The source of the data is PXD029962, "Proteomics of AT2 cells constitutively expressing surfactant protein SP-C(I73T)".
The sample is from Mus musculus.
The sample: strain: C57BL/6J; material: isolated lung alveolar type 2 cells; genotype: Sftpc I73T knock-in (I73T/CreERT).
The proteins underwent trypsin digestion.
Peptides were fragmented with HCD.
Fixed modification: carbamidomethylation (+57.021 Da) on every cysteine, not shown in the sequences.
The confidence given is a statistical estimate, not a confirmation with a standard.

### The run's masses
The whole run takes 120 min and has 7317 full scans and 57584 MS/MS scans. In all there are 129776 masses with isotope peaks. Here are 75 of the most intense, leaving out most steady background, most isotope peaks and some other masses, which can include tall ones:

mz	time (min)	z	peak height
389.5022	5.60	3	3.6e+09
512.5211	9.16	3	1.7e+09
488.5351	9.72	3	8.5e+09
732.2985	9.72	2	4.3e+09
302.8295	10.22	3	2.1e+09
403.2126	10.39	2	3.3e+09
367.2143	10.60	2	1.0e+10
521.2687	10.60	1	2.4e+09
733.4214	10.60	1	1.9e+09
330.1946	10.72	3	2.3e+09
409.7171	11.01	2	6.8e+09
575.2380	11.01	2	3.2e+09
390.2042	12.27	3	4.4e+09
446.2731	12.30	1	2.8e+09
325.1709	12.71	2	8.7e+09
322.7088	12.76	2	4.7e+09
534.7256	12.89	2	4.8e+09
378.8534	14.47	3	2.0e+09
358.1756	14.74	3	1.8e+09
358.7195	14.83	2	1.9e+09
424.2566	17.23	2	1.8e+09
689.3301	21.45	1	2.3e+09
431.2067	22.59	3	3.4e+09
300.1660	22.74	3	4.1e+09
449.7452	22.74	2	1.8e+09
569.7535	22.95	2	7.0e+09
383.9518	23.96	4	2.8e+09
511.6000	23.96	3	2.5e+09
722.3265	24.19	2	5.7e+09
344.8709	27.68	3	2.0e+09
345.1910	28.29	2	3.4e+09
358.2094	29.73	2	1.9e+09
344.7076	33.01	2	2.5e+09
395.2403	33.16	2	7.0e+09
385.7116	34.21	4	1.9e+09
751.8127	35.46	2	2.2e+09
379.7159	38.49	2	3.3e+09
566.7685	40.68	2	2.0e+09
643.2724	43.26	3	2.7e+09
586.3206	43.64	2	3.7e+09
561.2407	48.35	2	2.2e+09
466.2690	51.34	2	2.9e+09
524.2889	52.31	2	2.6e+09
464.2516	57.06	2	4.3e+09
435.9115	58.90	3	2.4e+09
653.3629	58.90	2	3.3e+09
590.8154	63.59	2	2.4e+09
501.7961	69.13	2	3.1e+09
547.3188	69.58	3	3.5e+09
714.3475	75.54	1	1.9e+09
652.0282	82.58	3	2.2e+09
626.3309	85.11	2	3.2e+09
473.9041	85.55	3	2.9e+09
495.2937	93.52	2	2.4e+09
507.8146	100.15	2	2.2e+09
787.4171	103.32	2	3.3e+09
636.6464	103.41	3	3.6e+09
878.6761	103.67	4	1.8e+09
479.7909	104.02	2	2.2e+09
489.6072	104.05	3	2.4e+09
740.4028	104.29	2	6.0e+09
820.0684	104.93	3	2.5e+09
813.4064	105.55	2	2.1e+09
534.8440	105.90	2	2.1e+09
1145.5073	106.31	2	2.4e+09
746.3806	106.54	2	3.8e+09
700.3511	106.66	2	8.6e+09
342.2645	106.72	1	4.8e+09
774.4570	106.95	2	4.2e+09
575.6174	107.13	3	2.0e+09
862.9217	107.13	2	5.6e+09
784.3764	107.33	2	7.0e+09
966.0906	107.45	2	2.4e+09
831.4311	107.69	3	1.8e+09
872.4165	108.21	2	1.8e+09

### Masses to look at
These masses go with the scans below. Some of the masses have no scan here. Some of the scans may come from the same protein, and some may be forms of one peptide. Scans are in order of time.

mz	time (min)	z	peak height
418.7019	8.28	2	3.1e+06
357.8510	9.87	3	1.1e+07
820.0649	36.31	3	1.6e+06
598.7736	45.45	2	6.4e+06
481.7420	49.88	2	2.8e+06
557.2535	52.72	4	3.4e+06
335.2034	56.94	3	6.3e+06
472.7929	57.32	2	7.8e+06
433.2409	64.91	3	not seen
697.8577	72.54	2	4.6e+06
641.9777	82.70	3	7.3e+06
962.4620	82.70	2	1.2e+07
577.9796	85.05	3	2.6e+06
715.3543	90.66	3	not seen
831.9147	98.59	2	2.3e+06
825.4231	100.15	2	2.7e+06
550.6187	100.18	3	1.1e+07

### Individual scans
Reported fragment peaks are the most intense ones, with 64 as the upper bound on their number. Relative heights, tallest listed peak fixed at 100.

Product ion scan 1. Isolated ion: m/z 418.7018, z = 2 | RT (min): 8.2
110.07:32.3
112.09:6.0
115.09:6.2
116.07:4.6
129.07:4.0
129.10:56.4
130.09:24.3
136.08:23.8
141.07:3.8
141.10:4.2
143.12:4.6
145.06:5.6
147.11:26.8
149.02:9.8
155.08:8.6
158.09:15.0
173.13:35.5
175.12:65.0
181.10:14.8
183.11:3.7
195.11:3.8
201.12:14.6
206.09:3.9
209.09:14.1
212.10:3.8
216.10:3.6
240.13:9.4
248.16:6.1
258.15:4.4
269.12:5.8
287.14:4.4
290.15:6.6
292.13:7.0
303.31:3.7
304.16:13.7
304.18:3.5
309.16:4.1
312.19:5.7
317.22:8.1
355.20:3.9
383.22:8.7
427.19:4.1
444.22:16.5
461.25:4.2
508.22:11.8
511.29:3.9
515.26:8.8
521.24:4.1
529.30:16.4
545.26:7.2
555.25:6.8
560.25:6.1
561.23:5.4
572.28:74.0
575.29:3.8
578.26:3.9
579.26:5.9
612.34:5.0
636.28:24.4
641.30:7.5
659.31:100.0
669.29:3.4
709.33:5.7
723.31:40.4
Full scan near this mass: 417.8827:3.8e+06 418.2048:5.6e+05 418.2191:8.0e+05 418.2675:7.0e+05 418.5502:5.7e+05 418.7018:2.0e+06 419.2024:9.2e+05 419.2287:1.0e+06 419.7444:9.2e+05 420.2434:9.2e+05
Possible identities:
1) ISGAGM[Oxidation]ER	secure, 99%
Protein: Heterogeneous nuclear ribonucleoprotein M (Hnrnpm, Q9D0E1)
Peak labels:
175.12  y1 +R
304.16  y2 +E
508.22  y4 +GM[Oxidation]
579.26  y5 +A
636.28  y6 +G
723.31  y7 +S
201.12  b2 +IS
258.15  b3 +G
158.09  y1-NH3
287.14  y2-NH3
444.22  y4-CH4SO
515.26  y5-CH4SO
572.28  y6-CH4SO
659.31  y7-CH4SO
183.11  b2-H2O
240.13  b3-H2O
173.13  a2
216.10  int SGA
112.09  R-NH3 immonium

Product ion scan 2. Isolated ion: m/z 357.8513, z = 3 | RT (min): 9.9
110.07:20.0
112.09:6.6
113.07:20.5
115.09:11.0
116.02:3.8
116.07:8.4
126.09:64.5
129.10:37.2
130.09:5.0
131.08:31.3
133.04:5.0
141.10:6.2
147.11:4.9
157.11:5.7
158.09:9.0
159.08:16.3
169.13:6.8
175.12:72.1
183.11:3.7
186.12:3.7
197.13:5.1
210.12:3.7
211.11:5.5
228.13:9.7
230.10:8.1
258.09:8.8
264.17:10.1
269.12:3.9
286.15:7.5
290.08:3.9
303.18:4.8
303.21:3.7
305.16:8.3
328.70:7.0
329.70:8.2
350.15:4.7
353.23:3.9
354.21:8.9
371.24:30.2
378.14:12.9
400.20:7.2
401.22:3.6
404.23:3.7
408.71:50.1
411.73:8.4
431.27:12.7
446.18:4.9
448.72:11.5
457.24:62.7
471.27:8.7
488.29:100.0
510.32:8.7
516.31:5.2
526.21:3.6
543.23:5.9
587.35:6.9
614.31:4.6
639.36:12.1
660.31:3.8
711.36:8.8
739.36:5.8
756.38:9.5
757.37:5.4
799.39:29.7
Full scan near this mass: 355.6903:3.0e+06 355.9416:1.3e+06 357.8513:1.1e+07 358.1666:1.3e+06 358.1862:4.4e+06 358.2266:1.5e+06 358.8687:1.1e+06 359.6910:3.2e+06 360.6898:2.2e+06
Possible identities:
1) GTPCERPVR	secure, 99%
Protein: Choline-phosphate cytidylyltransferase A (Pcyt1a, P49586)
Peak labels:
175.12  y1 +R
371.24  y3 +PV
186.12  y3²⁺
264.17  y4²⁺ +R
328.70  y5²⁺ +E
408.71  y6²⁺ +C
457.24  y7²⁺ +P
305.16  y7³⁺
159.08  b2 +GT
157.11  y1-H2O
158.09  y1-NH3
353.23  y3-H2O
354.21  y3-NH3
510.32  y4-NH3
639.36  y5-NH3
799.39  y6-NH3
400.20  y6-NH3²⁺
448.72  y7-NH3²⁺
131.08  a2
228.13  a3
169.13  int PV-CO
197.13  int PV
230.10  int PC-CO
258.09  int PC
286.15  int ER
290.08  int CE
446.18  int CER
543.23  int PCER
739.36  int PCERPV
112.09  R-NH3 immonium
133.04  C(cam) immonium

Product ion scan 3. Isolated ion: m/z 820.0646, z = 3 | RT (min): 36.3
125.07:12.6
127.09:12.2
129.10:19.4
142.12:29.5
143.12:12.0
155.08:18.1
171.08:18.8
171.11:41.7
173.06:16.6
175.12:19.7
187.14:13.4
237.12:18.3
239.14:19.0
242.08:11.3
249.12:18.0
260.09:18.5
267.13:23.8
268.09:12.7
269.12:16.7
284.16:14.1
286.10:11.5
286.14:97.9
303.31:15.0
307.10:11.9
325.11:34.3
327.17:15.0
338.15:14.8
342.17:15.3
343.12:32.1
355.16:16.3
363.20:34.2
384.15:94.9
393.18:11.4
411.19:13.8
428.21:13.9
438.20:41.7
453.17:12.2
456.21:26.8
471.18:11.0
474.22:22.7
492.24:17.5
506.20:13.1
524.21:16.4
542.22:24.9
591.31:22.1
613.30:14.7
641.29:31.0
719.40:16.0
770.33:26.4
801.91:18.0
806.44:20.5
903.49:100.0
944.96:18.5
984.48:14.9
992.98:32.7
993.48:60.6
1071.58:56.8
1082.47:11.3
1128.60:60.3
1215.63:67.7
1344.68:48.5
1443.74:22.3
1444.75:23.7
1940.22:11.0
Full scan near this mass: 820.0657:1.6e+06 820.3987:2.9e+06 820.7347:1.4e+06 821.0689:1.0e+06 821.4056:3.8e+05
Possible identities:
1) LGDSTPGGGDSAVESGPAPSKVESTR	secure, 99%
Protein: Dynein axonemal assembly factor 3 (Dnaaf3, Q3UYV8)
Peak labels:
175.12  y1 +R
363.20  y3 +ST
492.24  y4 +E
591.31  y5 +V
719.40  y6 +K
806.44  y7 +S
903.49  y8 +P
1071.58  y10 +PA
1128.60  y11 +G
1215.63  y12 +S
1344.68  y13 +E
1443.74  y14 +V
992.98  y21²⁺
171.11  b2 +LG
286.14  b3 +D
474.22  b5 +ST
984.48  y21-NH3²⁺
355.16  b4-H2O
456.21  b5-H2O
143.12  a2
127.09  int PG-CO
155.08  int PG
173.06  int GD
242.08  int GDS-H2O
260.09  int GDS
269.12  int PGGG
384.15  int PGGGD
471.18  int PGGGDS
993.48  y21²⁺ M+1
1444.75  y14 M+1

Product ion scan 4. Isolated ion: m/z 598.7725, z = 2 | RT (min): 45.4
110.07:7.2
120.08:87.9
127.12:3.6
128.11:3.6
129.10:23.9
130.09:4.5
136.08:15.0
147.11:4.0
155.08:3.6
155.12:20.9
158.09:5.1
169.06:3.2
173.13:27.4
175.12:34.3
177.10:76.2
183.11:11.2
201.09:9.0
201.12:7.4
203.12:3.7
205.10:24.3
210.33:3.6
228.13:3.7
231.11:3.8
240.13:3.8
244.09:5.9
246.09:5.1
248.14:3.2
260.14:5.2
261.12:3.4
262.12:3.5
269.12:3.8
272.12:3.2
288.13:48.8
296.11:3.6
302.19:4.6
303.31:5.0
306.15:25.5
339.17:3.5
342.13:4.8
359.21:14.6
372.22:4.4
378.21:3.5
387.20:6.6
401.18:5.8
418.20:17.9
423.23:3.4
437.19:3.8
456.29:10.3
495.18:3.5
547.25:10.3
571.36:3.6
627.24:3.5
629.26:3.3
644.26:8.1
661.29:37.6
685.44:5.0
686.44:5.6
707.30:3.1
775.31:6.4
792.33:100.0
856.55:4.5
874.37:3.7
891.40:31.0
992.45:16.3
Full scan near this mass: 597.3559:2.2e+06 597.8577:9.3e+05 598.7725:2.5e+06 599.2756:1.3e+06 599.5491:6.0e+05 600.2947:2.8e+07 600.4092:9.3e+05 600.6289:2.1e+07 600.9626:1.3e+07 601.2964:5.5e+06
Possible identities:
1) GFTVMNENER	secure, 99%
Protein: Choline-phosphate cytidylyltransferase A (Pcyt1a, P49586)
Peak labels:
175.12  y1 +R
418.20  y3 +NE
547.25  y4 +E
661.29  y5 +N
792.33  y6 +M
891.40  y7 +V
992.45  y8 +T
205.10  b2 +GF
306.15  b3 +T
158.09  y1-NH3
401.18  y3-NH3
644.26  y5-NH3
775.31  y6-NH3
874.37  y7-NH3
288.13  b3-H2O
387.20  b4-H2O
177.10  a2
173.13  int TV-CO
183.11  int TV-H2O
201.12  int TV
244.09  int NE
246.09  int MN
120.08  F immonium

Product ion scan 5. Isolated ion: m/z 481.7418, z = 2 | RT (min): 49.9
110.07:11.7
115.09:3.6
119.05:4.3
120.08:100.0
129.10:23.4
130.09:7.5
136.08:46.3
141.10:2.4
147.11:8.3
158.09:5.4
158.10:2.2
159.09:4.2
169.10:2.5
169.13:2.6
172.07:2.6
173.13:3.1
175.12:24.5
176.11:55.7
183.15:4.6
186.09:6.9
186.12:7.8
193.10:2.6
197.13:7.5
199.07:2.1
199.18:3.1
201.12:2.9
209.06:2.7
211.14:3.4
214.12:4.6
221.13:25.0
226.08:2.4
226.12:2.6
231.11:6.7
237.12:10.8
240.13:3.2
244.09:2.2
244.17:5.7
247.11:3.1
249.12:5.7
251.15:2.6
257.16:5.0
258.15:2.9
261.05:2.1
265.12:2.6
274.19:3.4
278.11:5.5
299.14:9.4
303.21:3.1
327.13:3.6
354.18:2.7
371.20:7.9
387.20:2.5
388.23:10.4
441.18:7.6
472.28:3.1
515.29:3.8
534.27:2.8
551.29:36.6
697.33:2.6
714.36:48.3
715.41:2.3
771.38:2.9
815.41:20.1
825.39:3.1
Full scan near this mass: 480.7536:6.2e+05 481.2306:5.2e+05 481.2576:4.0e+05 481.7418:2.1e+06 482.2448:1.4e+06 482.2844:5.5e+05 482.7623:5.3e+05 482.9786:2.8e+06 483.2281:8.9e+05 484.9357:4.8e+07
Possible identities:
1) FTYYNVR	secure, 99%
Protein: Protein phosphatase Slingshot homolog 3 (Ssh3, Q8K330)
Peak labels:
175.12  y1 +R
274.19  y2 +V
388.23  y3 +N
551.29  y4 +Y
714.36  y5 +Y
815.41  y6 +T
249.12  b2 +FT
158.09  y1-NH3
257.16  y2-NH3
371.20  y3-NH3
534.27  y4-NH3
697.33  y5-NH3
231.11  b2-H2O
221.13  a2
186.12  int NV-CO
214.12  int NV
237.12  int TY-CO
247.11  int TY-H2O
265.12  int TY
278.11  int YN
299.14  int YY-CO
327.13  int YY
441.18  int YYN
120.08  F immonium
136.08  Y immonium

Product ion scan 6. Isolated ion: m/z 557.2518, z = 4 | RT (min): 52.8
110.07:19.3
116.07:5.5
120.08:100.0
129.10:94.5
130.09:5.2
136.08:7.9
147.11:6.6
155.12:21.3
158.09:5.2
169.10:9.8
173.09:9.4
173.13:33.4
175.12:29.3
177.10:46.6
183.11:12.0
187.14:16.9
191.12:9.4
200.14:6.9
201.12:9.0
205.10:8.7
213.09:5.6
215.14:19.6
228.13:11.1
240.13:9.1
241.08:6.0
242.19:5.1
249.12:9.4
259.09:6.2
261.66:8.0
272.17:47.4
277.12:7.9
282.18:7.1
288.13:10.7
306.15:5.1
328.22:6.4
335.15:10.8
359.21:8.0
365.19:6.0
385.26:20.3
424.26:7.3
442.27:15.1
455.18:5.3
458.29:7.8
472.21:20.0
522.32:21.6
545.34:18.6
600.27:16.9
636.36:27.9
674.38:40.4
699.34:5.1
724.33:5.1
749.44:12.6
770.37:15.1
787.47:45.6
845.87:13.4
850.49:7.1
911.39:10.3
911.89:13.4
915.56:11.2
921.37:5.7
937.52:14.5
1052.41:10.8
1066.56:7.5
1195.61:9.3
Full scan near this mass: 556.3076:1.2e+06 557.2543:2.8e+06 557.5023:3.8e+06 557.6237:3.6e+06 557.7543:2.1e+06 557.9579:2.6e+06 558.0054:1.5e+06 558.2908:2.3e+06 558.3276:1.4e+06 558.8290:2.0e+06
Against scan 4, this peptide measures about 1029.45 Da heavier. The peaks in common include scan 4's b2, b3 and y1.
Possible identities:
1) GFTVMNENERYDAVQHCR	secure, 99%
Protein: Choline-phosphate cytidylyltransferase A (Pcyt1a, P49586)
Peak labels:
175.12  y1 +R
335.15  y2 +C
472.21  y3 +H
600.27  y4 +Q
699.34  y5 +V
770.37  y6 +A
724.33  y11²⁺
845.87  y13²⁺ +NE
911.39  y14²⁺ +M
205.10  b2 +GF
306.15  b3 +T
158.09  y1-NH3
455.18  y3-NH3
288.13  b3-H2O
177.10  a2
365.19  int VQH
110.07  H immonium
120.08  F immonium
136.08  Y immonium
911.89  y14²⁺ M+1
Likely co-fragmented peptide: KAFEEESTLNHIPR, charge 3, m/z 557.62; its peaks: b2 200.14, y2 272.17, y3 385.26, y4 522.32, y5 636.36, y6 749.44, y7 850.49, y8 937.52, y9 1066.56, y10 1195.61

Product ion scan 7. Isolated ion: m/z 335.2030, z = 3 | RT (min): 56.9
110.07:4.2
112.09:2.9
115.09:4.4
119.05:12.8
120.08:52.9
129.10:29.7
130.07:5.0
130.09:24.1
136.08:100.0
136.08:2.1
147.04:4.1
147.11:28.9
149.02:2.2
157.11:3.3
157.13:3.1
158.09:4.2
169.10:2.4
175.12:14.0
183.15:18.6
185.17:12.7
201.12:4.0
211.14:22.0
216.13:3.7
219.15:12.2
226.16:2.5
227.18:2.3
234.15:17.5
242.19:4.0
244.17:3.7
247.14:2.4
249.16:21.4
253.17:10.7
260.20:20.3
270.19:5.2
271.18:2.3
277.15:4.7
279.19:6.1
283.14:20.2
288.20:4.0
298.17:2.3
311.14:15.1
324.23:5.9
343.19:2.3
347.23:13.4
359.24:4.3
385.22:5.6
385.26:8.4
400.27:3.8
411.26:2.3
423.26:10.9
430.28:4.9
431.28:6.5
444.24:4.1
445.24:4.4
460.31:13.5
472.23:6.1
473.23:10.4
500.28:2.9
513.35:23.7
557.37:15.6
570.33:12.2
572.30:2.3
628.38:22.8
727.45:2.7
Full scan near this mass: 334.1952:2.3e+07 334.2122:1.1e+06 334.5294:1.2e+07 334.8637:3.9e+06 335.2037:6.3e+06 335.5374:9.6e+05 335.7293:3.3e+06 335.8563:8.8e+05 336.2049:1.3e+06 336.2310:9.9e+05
Possible identities:
1) YLVDLRPK	secure, 99%
Protein: Dynein axonemal assembly factor 3 (Dnaaf3, Q3UYV8)
Peak labels:
147.11  y1 +K
244.17  y2 +P
400.27  y3 +R
513.35  y4 +L
628.38  y5 +D
727.45  y6 +V
277.15  b2 +YL
129.10  y1-H2O
130.09  y1-NH3
226.16  y2-H2O
249.16  a2
385.22  int DLR
112.09  R-NH3 immonium
136.08  Y immonium

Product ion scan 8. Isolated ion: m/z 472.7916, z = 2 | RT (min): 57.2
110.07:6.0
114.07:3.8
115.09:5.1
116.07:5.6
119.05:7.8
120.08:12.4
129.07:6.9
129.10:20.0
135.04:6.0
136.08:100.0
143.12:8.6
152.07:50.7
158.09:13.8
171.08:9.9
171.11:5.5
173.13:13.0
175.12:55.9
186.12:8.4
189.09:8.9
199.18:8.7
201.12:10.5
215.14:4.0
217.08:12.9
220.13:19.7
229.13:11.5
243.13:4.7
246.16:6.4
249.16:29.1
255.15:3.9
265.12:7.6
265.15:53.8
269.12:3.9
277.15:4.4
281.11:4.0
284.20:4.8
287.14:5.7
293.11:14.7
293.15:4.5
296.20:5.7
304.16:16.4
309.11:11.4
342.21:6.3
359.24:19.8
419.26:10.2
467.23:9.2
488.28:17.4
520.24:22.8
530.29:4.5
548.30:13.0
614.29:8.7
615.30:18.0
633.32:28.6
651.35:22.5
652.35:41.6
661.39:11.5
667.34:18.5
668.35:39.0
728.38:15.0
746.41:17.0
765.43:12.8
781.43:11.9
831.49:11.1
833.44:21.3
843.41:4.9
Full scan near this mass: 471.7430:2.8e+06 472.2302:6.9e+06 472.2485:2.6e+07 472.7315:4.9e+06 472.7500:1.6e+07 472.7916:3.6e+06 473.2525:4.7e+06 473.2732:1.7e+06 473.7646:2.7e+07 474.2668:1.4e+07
Possible identities:
1) LGLIESGKK	favoured, 80%
2) other	outside chance, 20%
Protein: Aldehyde dehydrogenase, cytosolic 1 (Aldh1a7, O35945), if the peptide is right
Peak labels:
419.26  y4
548.30  y5 +E
661.39  y6 +I
831.49  y8 +GL
171.11  b2 +LG
284.20  b3 +L
129.10  y1-H2O
530.29  y5-H2O
143.12  a2

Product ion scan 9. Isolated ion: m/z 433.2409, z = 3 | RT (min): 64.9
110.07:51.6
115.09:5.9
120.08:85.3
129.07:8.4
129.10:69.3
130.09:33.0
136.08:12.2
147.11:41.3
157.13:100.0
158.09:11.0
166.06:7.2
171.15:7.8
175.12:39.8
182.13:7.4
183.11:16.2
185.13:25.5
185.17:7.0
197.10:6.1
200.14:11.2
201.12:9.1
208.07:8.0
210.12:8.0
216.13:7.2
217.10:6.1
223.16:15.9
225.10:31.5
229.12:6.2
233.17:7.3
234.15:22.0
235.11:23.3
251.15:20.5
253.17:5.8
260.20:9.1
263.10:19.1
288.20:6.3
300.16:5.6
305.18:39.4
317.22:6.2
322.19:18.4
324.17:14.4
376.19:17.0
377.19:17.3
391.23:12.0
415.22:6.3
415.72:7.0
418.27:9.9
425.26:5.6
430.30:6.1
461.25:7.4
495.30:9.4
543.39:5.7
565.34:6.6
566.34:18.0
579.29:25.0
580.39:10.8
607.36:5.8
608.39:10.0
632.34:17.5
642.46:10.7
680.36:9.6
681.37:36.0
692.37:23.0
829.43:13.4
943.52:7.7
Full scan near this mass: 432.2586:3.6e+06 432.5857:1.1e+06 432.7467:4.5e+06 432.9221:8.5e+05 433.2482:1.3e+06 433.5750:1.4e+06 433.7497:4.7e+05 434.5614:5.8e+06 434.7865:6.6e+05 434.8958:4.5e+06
Possible identities:
1) GAQVIHIQEFR	secure, 99%
Protein: Dynein axonemal assembly factor 3 (Dnaaf3, Q3UYV8)
Peak labels:
175.12  y1 +R
322.19  y2 +F
579.29  y4 +QE
692.37  y5 +I
829.43  y6 +H
415.22  y6²⁺
129.07  b2 +GA
158.09  y1-NH3
110.07  H immonium
120.08  F immonium

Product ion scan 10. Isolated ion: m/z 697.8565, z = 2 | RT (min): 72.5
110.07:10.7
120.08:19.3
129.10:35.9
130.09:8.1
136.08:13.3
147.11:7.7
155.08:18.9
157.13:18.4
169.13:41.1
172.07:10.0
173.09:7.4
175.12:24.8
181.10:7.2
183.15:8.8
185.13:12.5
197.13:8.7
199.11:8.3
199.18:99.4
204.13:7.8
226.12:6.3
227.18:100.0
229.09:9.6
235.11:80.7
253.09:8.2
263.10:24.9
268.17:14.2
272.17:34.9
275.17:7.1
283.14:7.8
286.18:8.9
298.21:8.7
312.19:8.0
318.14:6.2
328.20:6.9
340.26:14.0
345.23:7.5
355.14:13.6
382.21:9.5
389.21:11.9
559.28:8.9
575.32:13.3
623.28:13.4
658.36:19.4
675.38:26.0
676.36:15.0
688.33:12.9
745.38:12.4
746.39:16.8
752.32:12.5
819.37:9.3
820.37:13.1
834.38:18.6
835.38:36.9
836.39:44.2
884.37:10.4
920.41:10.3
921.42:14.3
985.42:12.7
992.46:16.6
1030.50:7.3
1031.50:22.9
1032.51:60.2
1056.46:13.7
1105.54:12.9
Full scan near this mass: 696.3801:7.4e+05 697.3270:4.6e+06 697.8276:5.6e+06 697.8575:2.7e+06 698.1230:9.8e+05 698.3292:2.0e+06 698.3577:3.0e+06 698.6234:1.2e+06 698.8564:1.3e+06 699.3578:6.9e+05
Possible identities:
1) LLLATMESM[Oxidation]NAGK	secure, 99%
Protein: Aldehyde dehydrogenase, cytosolic 1 (Aldh1a7, O35945)
Peak labels:
147.11  y1 +K
204.13  y2 +G
275.17  y3 +A
389.21  y4 +N
623.28  y6 +SM[Oxidation]
752.32  y7 +E
227.18  b2 +LL
340.26  b3 +L
129.10  y1-H2O
130.09  y1-NH3
559.28  y6-CH4SO
688.33  y7-CH4SO
819.37  y8-CH4SO
920.41  y9-CH4SO
199.18  a2
268.17  int LAT-H2O
286.18  int LAT
298.21  int LLA

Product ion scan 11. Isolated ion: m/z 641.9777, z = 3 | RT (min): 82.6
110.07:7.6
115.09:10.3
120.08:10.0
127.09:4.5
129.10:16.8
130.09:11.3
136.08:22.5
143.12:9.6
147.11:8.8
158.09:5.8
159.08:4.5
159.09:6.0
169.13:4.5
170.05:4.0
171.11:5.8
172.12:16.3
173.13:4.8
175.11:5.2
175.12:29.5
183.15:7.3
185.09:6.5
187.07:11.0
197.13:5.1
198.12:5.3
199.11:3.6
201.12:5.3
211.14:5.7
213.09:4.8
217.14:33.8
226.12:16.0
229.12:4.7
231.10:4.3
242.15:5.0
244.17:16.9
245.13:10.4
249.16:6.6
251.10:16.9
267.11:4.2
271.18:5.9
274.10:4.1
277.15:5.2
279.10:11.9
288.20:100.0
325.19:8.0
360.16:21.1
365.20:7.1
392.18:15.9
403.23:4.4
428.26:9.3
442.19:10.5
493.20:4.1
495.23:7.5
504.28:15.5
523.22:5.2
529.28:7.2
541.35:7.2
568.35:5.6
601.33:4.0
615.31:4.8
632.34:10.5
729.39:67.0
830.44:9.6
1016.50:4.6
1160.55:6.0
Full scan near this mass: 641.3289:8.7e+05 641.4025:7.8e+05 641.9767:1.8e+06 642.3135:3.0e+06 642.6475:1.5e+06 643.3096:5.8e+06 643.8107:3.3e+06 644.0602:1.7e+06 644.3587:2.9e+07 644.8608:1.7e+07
Possible identities:
1) MLDYLQGSGETPQTDIR	secure, 99%
Protein: Neutral alpha-glucosidase AB (Ganab, Q8BHN3)
Peak labels:
175.12  y1 +R
288.20  y2 +I
403.23  y3 +D
504.28  y4 +T
632.34  y5 +Q
729.39  y6 +P
365.20  y6²⁺
830.44  y7 +T
1016.50  y9 +GE
1160.55  y11 +GS
245.13  b2 +ML
360.16  b3 +D
523.22  b4 +Y
158.09  y1-NH3
271.18  y2-NH3
615.31  y5-NH3
217.14  a2
495.23  a4
159.08  int GE-CO
171.11  int TP-CO
187.07  int GE
198.12  int PQ-CO
199.11  int TP
201.12  int LD-CO
213.09  int ET-H2O
226.12  int PQ
229.12  int LD
231.10  int ET
242.15  int LQ
249.16  int YL-CO
251.10  int DY-CO
274.10  int SGE
277.15  int YL
279.10  int DY
392.18  int LDY
442.19  int PQTD
136.08  Y immonium

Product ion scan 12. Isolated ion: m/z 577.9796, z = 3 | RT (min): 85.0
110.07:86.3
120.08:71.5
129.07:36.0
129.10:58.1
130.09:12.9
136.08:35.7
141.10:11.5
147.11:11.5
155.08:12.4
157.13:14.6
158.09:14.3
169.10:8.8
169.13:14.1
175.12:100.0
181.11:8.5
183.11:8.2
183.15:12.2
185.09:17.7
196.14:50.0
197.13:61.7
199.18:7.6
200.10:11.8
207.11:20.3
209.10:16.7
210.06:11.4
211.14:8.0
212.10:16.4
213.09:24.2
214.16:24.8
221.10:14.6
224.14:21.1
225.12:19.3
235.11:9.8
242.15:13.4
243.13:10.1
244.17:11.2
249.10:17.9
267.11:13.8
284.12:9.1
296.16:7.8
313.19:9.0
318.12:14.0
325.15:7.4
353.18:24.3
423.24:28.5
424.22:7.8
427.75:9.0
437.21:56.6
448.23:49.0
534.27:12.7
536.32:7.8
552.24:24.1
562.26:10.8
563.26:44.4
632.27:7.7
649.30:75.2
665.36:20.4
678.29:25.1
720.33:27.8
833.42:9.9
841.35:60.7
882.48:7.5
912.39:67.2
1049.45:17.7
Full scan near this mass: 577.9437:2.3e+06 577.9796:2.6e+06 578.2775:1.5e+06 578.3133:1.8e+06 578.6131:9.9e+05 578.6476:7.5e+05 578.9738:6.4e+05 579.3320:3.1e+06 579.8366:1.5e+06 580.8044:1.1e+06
Possible identities:
1) QEKRPLFLAPDFDR	probable, 90%
Protein: Very-long-chain (3R)-3-hydroxyacyl-CoA dehydratase 3 (Hacd3, Q8K2C9)
Peak labels:
175.12  y1 +R
437.21  y3 +FD
552.24  y4 +D
649.30  y5 +P
325.15  y5²⁺
720.33  y6 +A
833.42  y7 +L
158.09  y1-NH3
632.27  y5-NH3
185.09  b3-NH3²⁺
882.48  b7-NH3
284.12  int APD
120.08  F immonium

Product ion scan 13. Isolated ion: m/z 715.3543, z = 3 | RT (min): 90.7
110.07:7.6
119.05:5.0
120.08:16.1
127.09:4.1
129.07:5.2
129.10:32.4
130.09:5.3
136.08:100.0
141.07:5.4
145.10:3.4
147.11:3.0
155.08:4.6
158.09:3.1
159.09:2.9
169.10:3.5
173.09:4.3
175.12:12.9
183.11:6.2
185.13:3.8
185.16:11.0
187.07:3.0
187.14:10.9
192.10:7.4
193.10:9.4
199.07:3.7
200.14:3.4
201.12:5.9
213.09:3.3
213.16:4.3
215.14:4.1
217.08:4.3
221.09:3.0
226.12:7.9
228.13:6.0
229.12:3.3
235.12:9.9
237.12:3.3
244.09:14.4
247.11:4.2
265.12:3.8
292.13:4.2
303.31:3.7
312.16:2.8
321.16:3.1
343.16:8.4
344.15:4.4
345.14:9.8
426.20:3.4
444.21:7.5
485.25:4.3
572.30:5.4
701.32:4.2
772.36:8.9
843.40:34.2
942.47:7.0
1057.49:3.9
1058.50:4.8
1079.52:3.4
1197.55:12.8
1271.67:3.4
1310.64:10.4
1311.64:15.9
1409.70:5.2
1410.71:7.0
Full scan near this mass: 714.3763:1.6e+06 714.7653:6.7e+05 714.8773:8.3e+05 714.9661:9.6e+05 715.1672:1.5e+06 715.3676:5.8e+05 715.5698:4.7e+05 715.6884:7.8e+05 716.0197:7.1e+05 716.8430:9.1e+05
Possible identities: no peptide assigned

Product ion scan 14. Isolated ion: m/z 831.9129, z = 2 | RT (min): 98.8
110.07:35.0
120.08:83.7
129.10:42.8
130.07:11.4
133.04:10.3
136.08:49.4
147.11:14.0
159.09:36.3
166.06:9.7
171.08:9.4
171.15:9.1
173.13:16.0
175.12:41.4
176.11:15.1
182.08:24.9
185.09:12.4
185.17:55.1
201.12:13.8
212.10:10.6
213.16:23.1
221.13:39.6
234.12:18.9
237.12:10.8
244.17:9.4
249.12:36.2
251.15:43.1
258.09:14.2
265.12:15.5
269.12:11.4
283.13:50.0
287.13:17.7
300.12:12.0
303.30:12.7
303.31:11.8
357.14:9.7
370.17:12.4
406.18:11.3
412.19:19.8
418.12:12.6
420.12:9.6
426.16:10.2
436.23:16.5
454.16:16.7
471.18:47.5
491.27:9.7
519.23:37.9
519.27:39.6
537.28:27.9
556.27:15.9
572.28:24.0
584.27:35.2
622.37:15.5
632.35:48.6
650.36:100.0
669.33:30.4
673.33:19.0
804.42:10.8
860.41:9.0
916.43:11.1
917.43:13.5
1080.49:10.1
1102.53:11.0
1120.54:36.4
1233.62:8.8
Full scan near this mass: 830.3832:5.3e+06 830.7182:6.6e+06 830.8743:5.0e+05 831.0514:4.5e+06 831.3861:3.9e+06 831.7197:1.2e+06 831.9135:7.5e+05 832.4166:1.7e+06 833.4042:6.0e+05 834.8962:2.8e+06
Possible identities:
1) IHGQTIPSDGNIFTY	secure, 99%
Protein: Aldehyde dehydrogenase, cytosolic 1 (Aldh1a7, O35945)
Peak labels:
182.08  y1 +Y
283.13  y2 +T
251.15  b2 +IH
436.23  b4 +GQ
537.28  b5 +T
650.36  b6 +I
1120.54  b11
1233.62  b12 +I
265.12  y2-H2O
412.19  y3-H2O
519.27  b5-H2O
632.35  b6-H2O
1102.53  b11-H2O
622.37  a6
185.09  int PS
221.13  int FT-CO
249.12  int FT
269.12  int GQT-H2O
287.13  int GQT
300.12  int PSD
357.14  int PSDG
471.18  int PSDGN
584.27  int PSDGNI
110.07  H immonium
120.08  F immonium
136.08  Y immonium

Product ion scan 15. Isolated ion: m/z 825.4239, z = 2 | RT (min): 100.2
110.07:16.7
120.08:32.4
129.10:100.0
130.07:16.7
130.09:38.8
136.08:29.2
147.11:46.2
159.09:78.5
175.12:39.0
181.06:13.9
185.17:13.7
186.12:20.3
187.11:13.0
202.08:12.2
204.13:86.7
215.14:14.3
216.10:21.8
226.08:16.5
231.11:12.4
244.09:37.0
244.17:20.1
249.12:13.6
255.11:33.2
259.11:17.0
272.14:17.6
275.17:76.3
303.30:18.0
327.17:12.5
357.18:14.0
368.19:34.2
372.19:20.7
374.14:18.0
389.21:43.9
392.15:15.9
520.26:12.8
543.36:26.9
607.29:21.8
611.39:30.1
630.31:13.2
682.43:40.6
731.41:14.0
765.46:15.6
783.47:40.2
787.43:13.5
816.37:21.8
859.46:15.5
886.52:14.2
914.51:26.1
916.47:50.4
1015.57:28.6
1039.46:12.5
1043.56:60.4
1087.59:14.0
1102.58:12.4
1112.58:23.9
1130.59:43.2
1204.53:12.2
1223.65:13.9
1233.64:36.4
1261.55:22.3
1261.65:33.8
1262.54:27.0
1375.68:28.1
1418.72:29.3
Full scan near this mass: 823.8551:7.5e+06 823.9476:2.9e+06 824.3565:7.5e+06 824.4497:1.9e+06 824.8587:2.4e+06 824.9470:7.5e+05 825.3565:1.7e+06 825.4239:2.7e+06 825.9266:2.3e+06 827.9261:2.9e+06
Compared with scan 10, this peptide measures about 255.13 Da heavier. The peaks in common include that scan's y1, y2, y3 and y4.
Possible identities:
1) DRLLLATMESMNAGK	secure, 99%
Protein: Aldehyde dehydrogenase, cytosolic 1 (Aldh1a7, O35945)
Peak labels:
147.11  y1 +K
204.13  y2 +G
275.17  y3 +A
389.21  y4 +N
520.26  y5 +M
607.29  y6 +S
1039.46  y10
272.14  b2 +DR
611.39  b5 +LLL
682.43  b6 +A
783.47  b7 +T
914.51  b8 +M
1043.56  b9 +E
1130.59  b10 +S
1375.68  b12 +MN
129.10  y1-H2O
130.09  y1-NH3
186.12  y2-H2O
187.11  y2-NH3
372.19  y4-NH3
255.11  b2-NH3
368.19  b3-NH3
765.46  b7-H2O
1112.58  b10-H2O
886.52  a8
1015.57  a9
Likely co-fragmented peptide: NELTYQMEQDHNLQSVLQER, charge 3, m/z 825.73; its peaks: y1 175.12, b2 244.09, b3 357.18, y6 731.41, y7 859.46, y10 1223.65

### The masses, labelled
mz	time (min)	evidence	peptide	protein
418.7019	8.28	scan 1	ISGAGM[Oxidation]ER	Hnrnpm
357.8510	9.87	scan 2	GTPCERPVR	Pcyt1a
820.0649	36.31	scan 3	LGDSTPGGGDSAVESGPAPSKVESTR	Dnaaf3
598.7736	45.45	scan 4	GFTVMNENER	Pcyt1a
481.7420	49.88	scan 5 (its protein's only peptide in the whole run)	FTYYNVR	Ssh3 (rests on one peptide)
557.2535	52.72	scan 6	GFTVMNENERYDAVQHCR	Pcyt1a
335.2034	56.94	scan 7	YLVDLRPK	Dnaaf3
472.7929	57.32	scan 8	LGLIESGKK (uncertain)	Aldh1a7, if the peptide is right
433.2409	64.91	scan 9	GAQVIHIQEFR	Dnaaf3
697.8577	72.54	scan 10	LLLATMESM[Oxidation]NAGK	Aldh1a7
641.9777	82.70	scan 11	MLDYLQGSGETPQTDIR	Ganab
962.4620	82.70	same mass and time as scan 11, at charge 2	MLDYLQGSGETPQTDIR	Ganab
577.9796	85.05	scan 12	QEKRPLFLAPDFDR	Hacd3
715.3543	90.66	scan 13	unknown	-
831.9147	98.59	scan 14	IHGQTIPSDGNIFTY	Aldh1a7
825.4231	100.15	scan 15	DRLLLATMESMNAGK	Aldh1a7
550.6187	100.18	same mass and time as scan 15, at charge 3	DRLLLATMESMNAGK	Aldh1a7

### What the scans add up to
- Scans 2, 4 and 6: 3 peptides of Choline-phosphate cytidylyltransferase A (Pcyt1a, P49586). These scans cover residues 70-78 and 123-140 of its 367 residues.
- Scans 3, 7 and 9: 3 peptides of Dynein axonemal assembly factor 3 (Dnaaf3, Q3UYV8). These scans cover residues 221-231, 407-414 and 450-475 of its 586 residues.
- Scans 10, 14 and 15: 3 peptides of Aldehyde dehydrogenase, cytosolic 1 (Aldh1a7, O35945). These scans cover residues 99-113 and 140-154 of its 501 residues. Scan 8 may belong here too.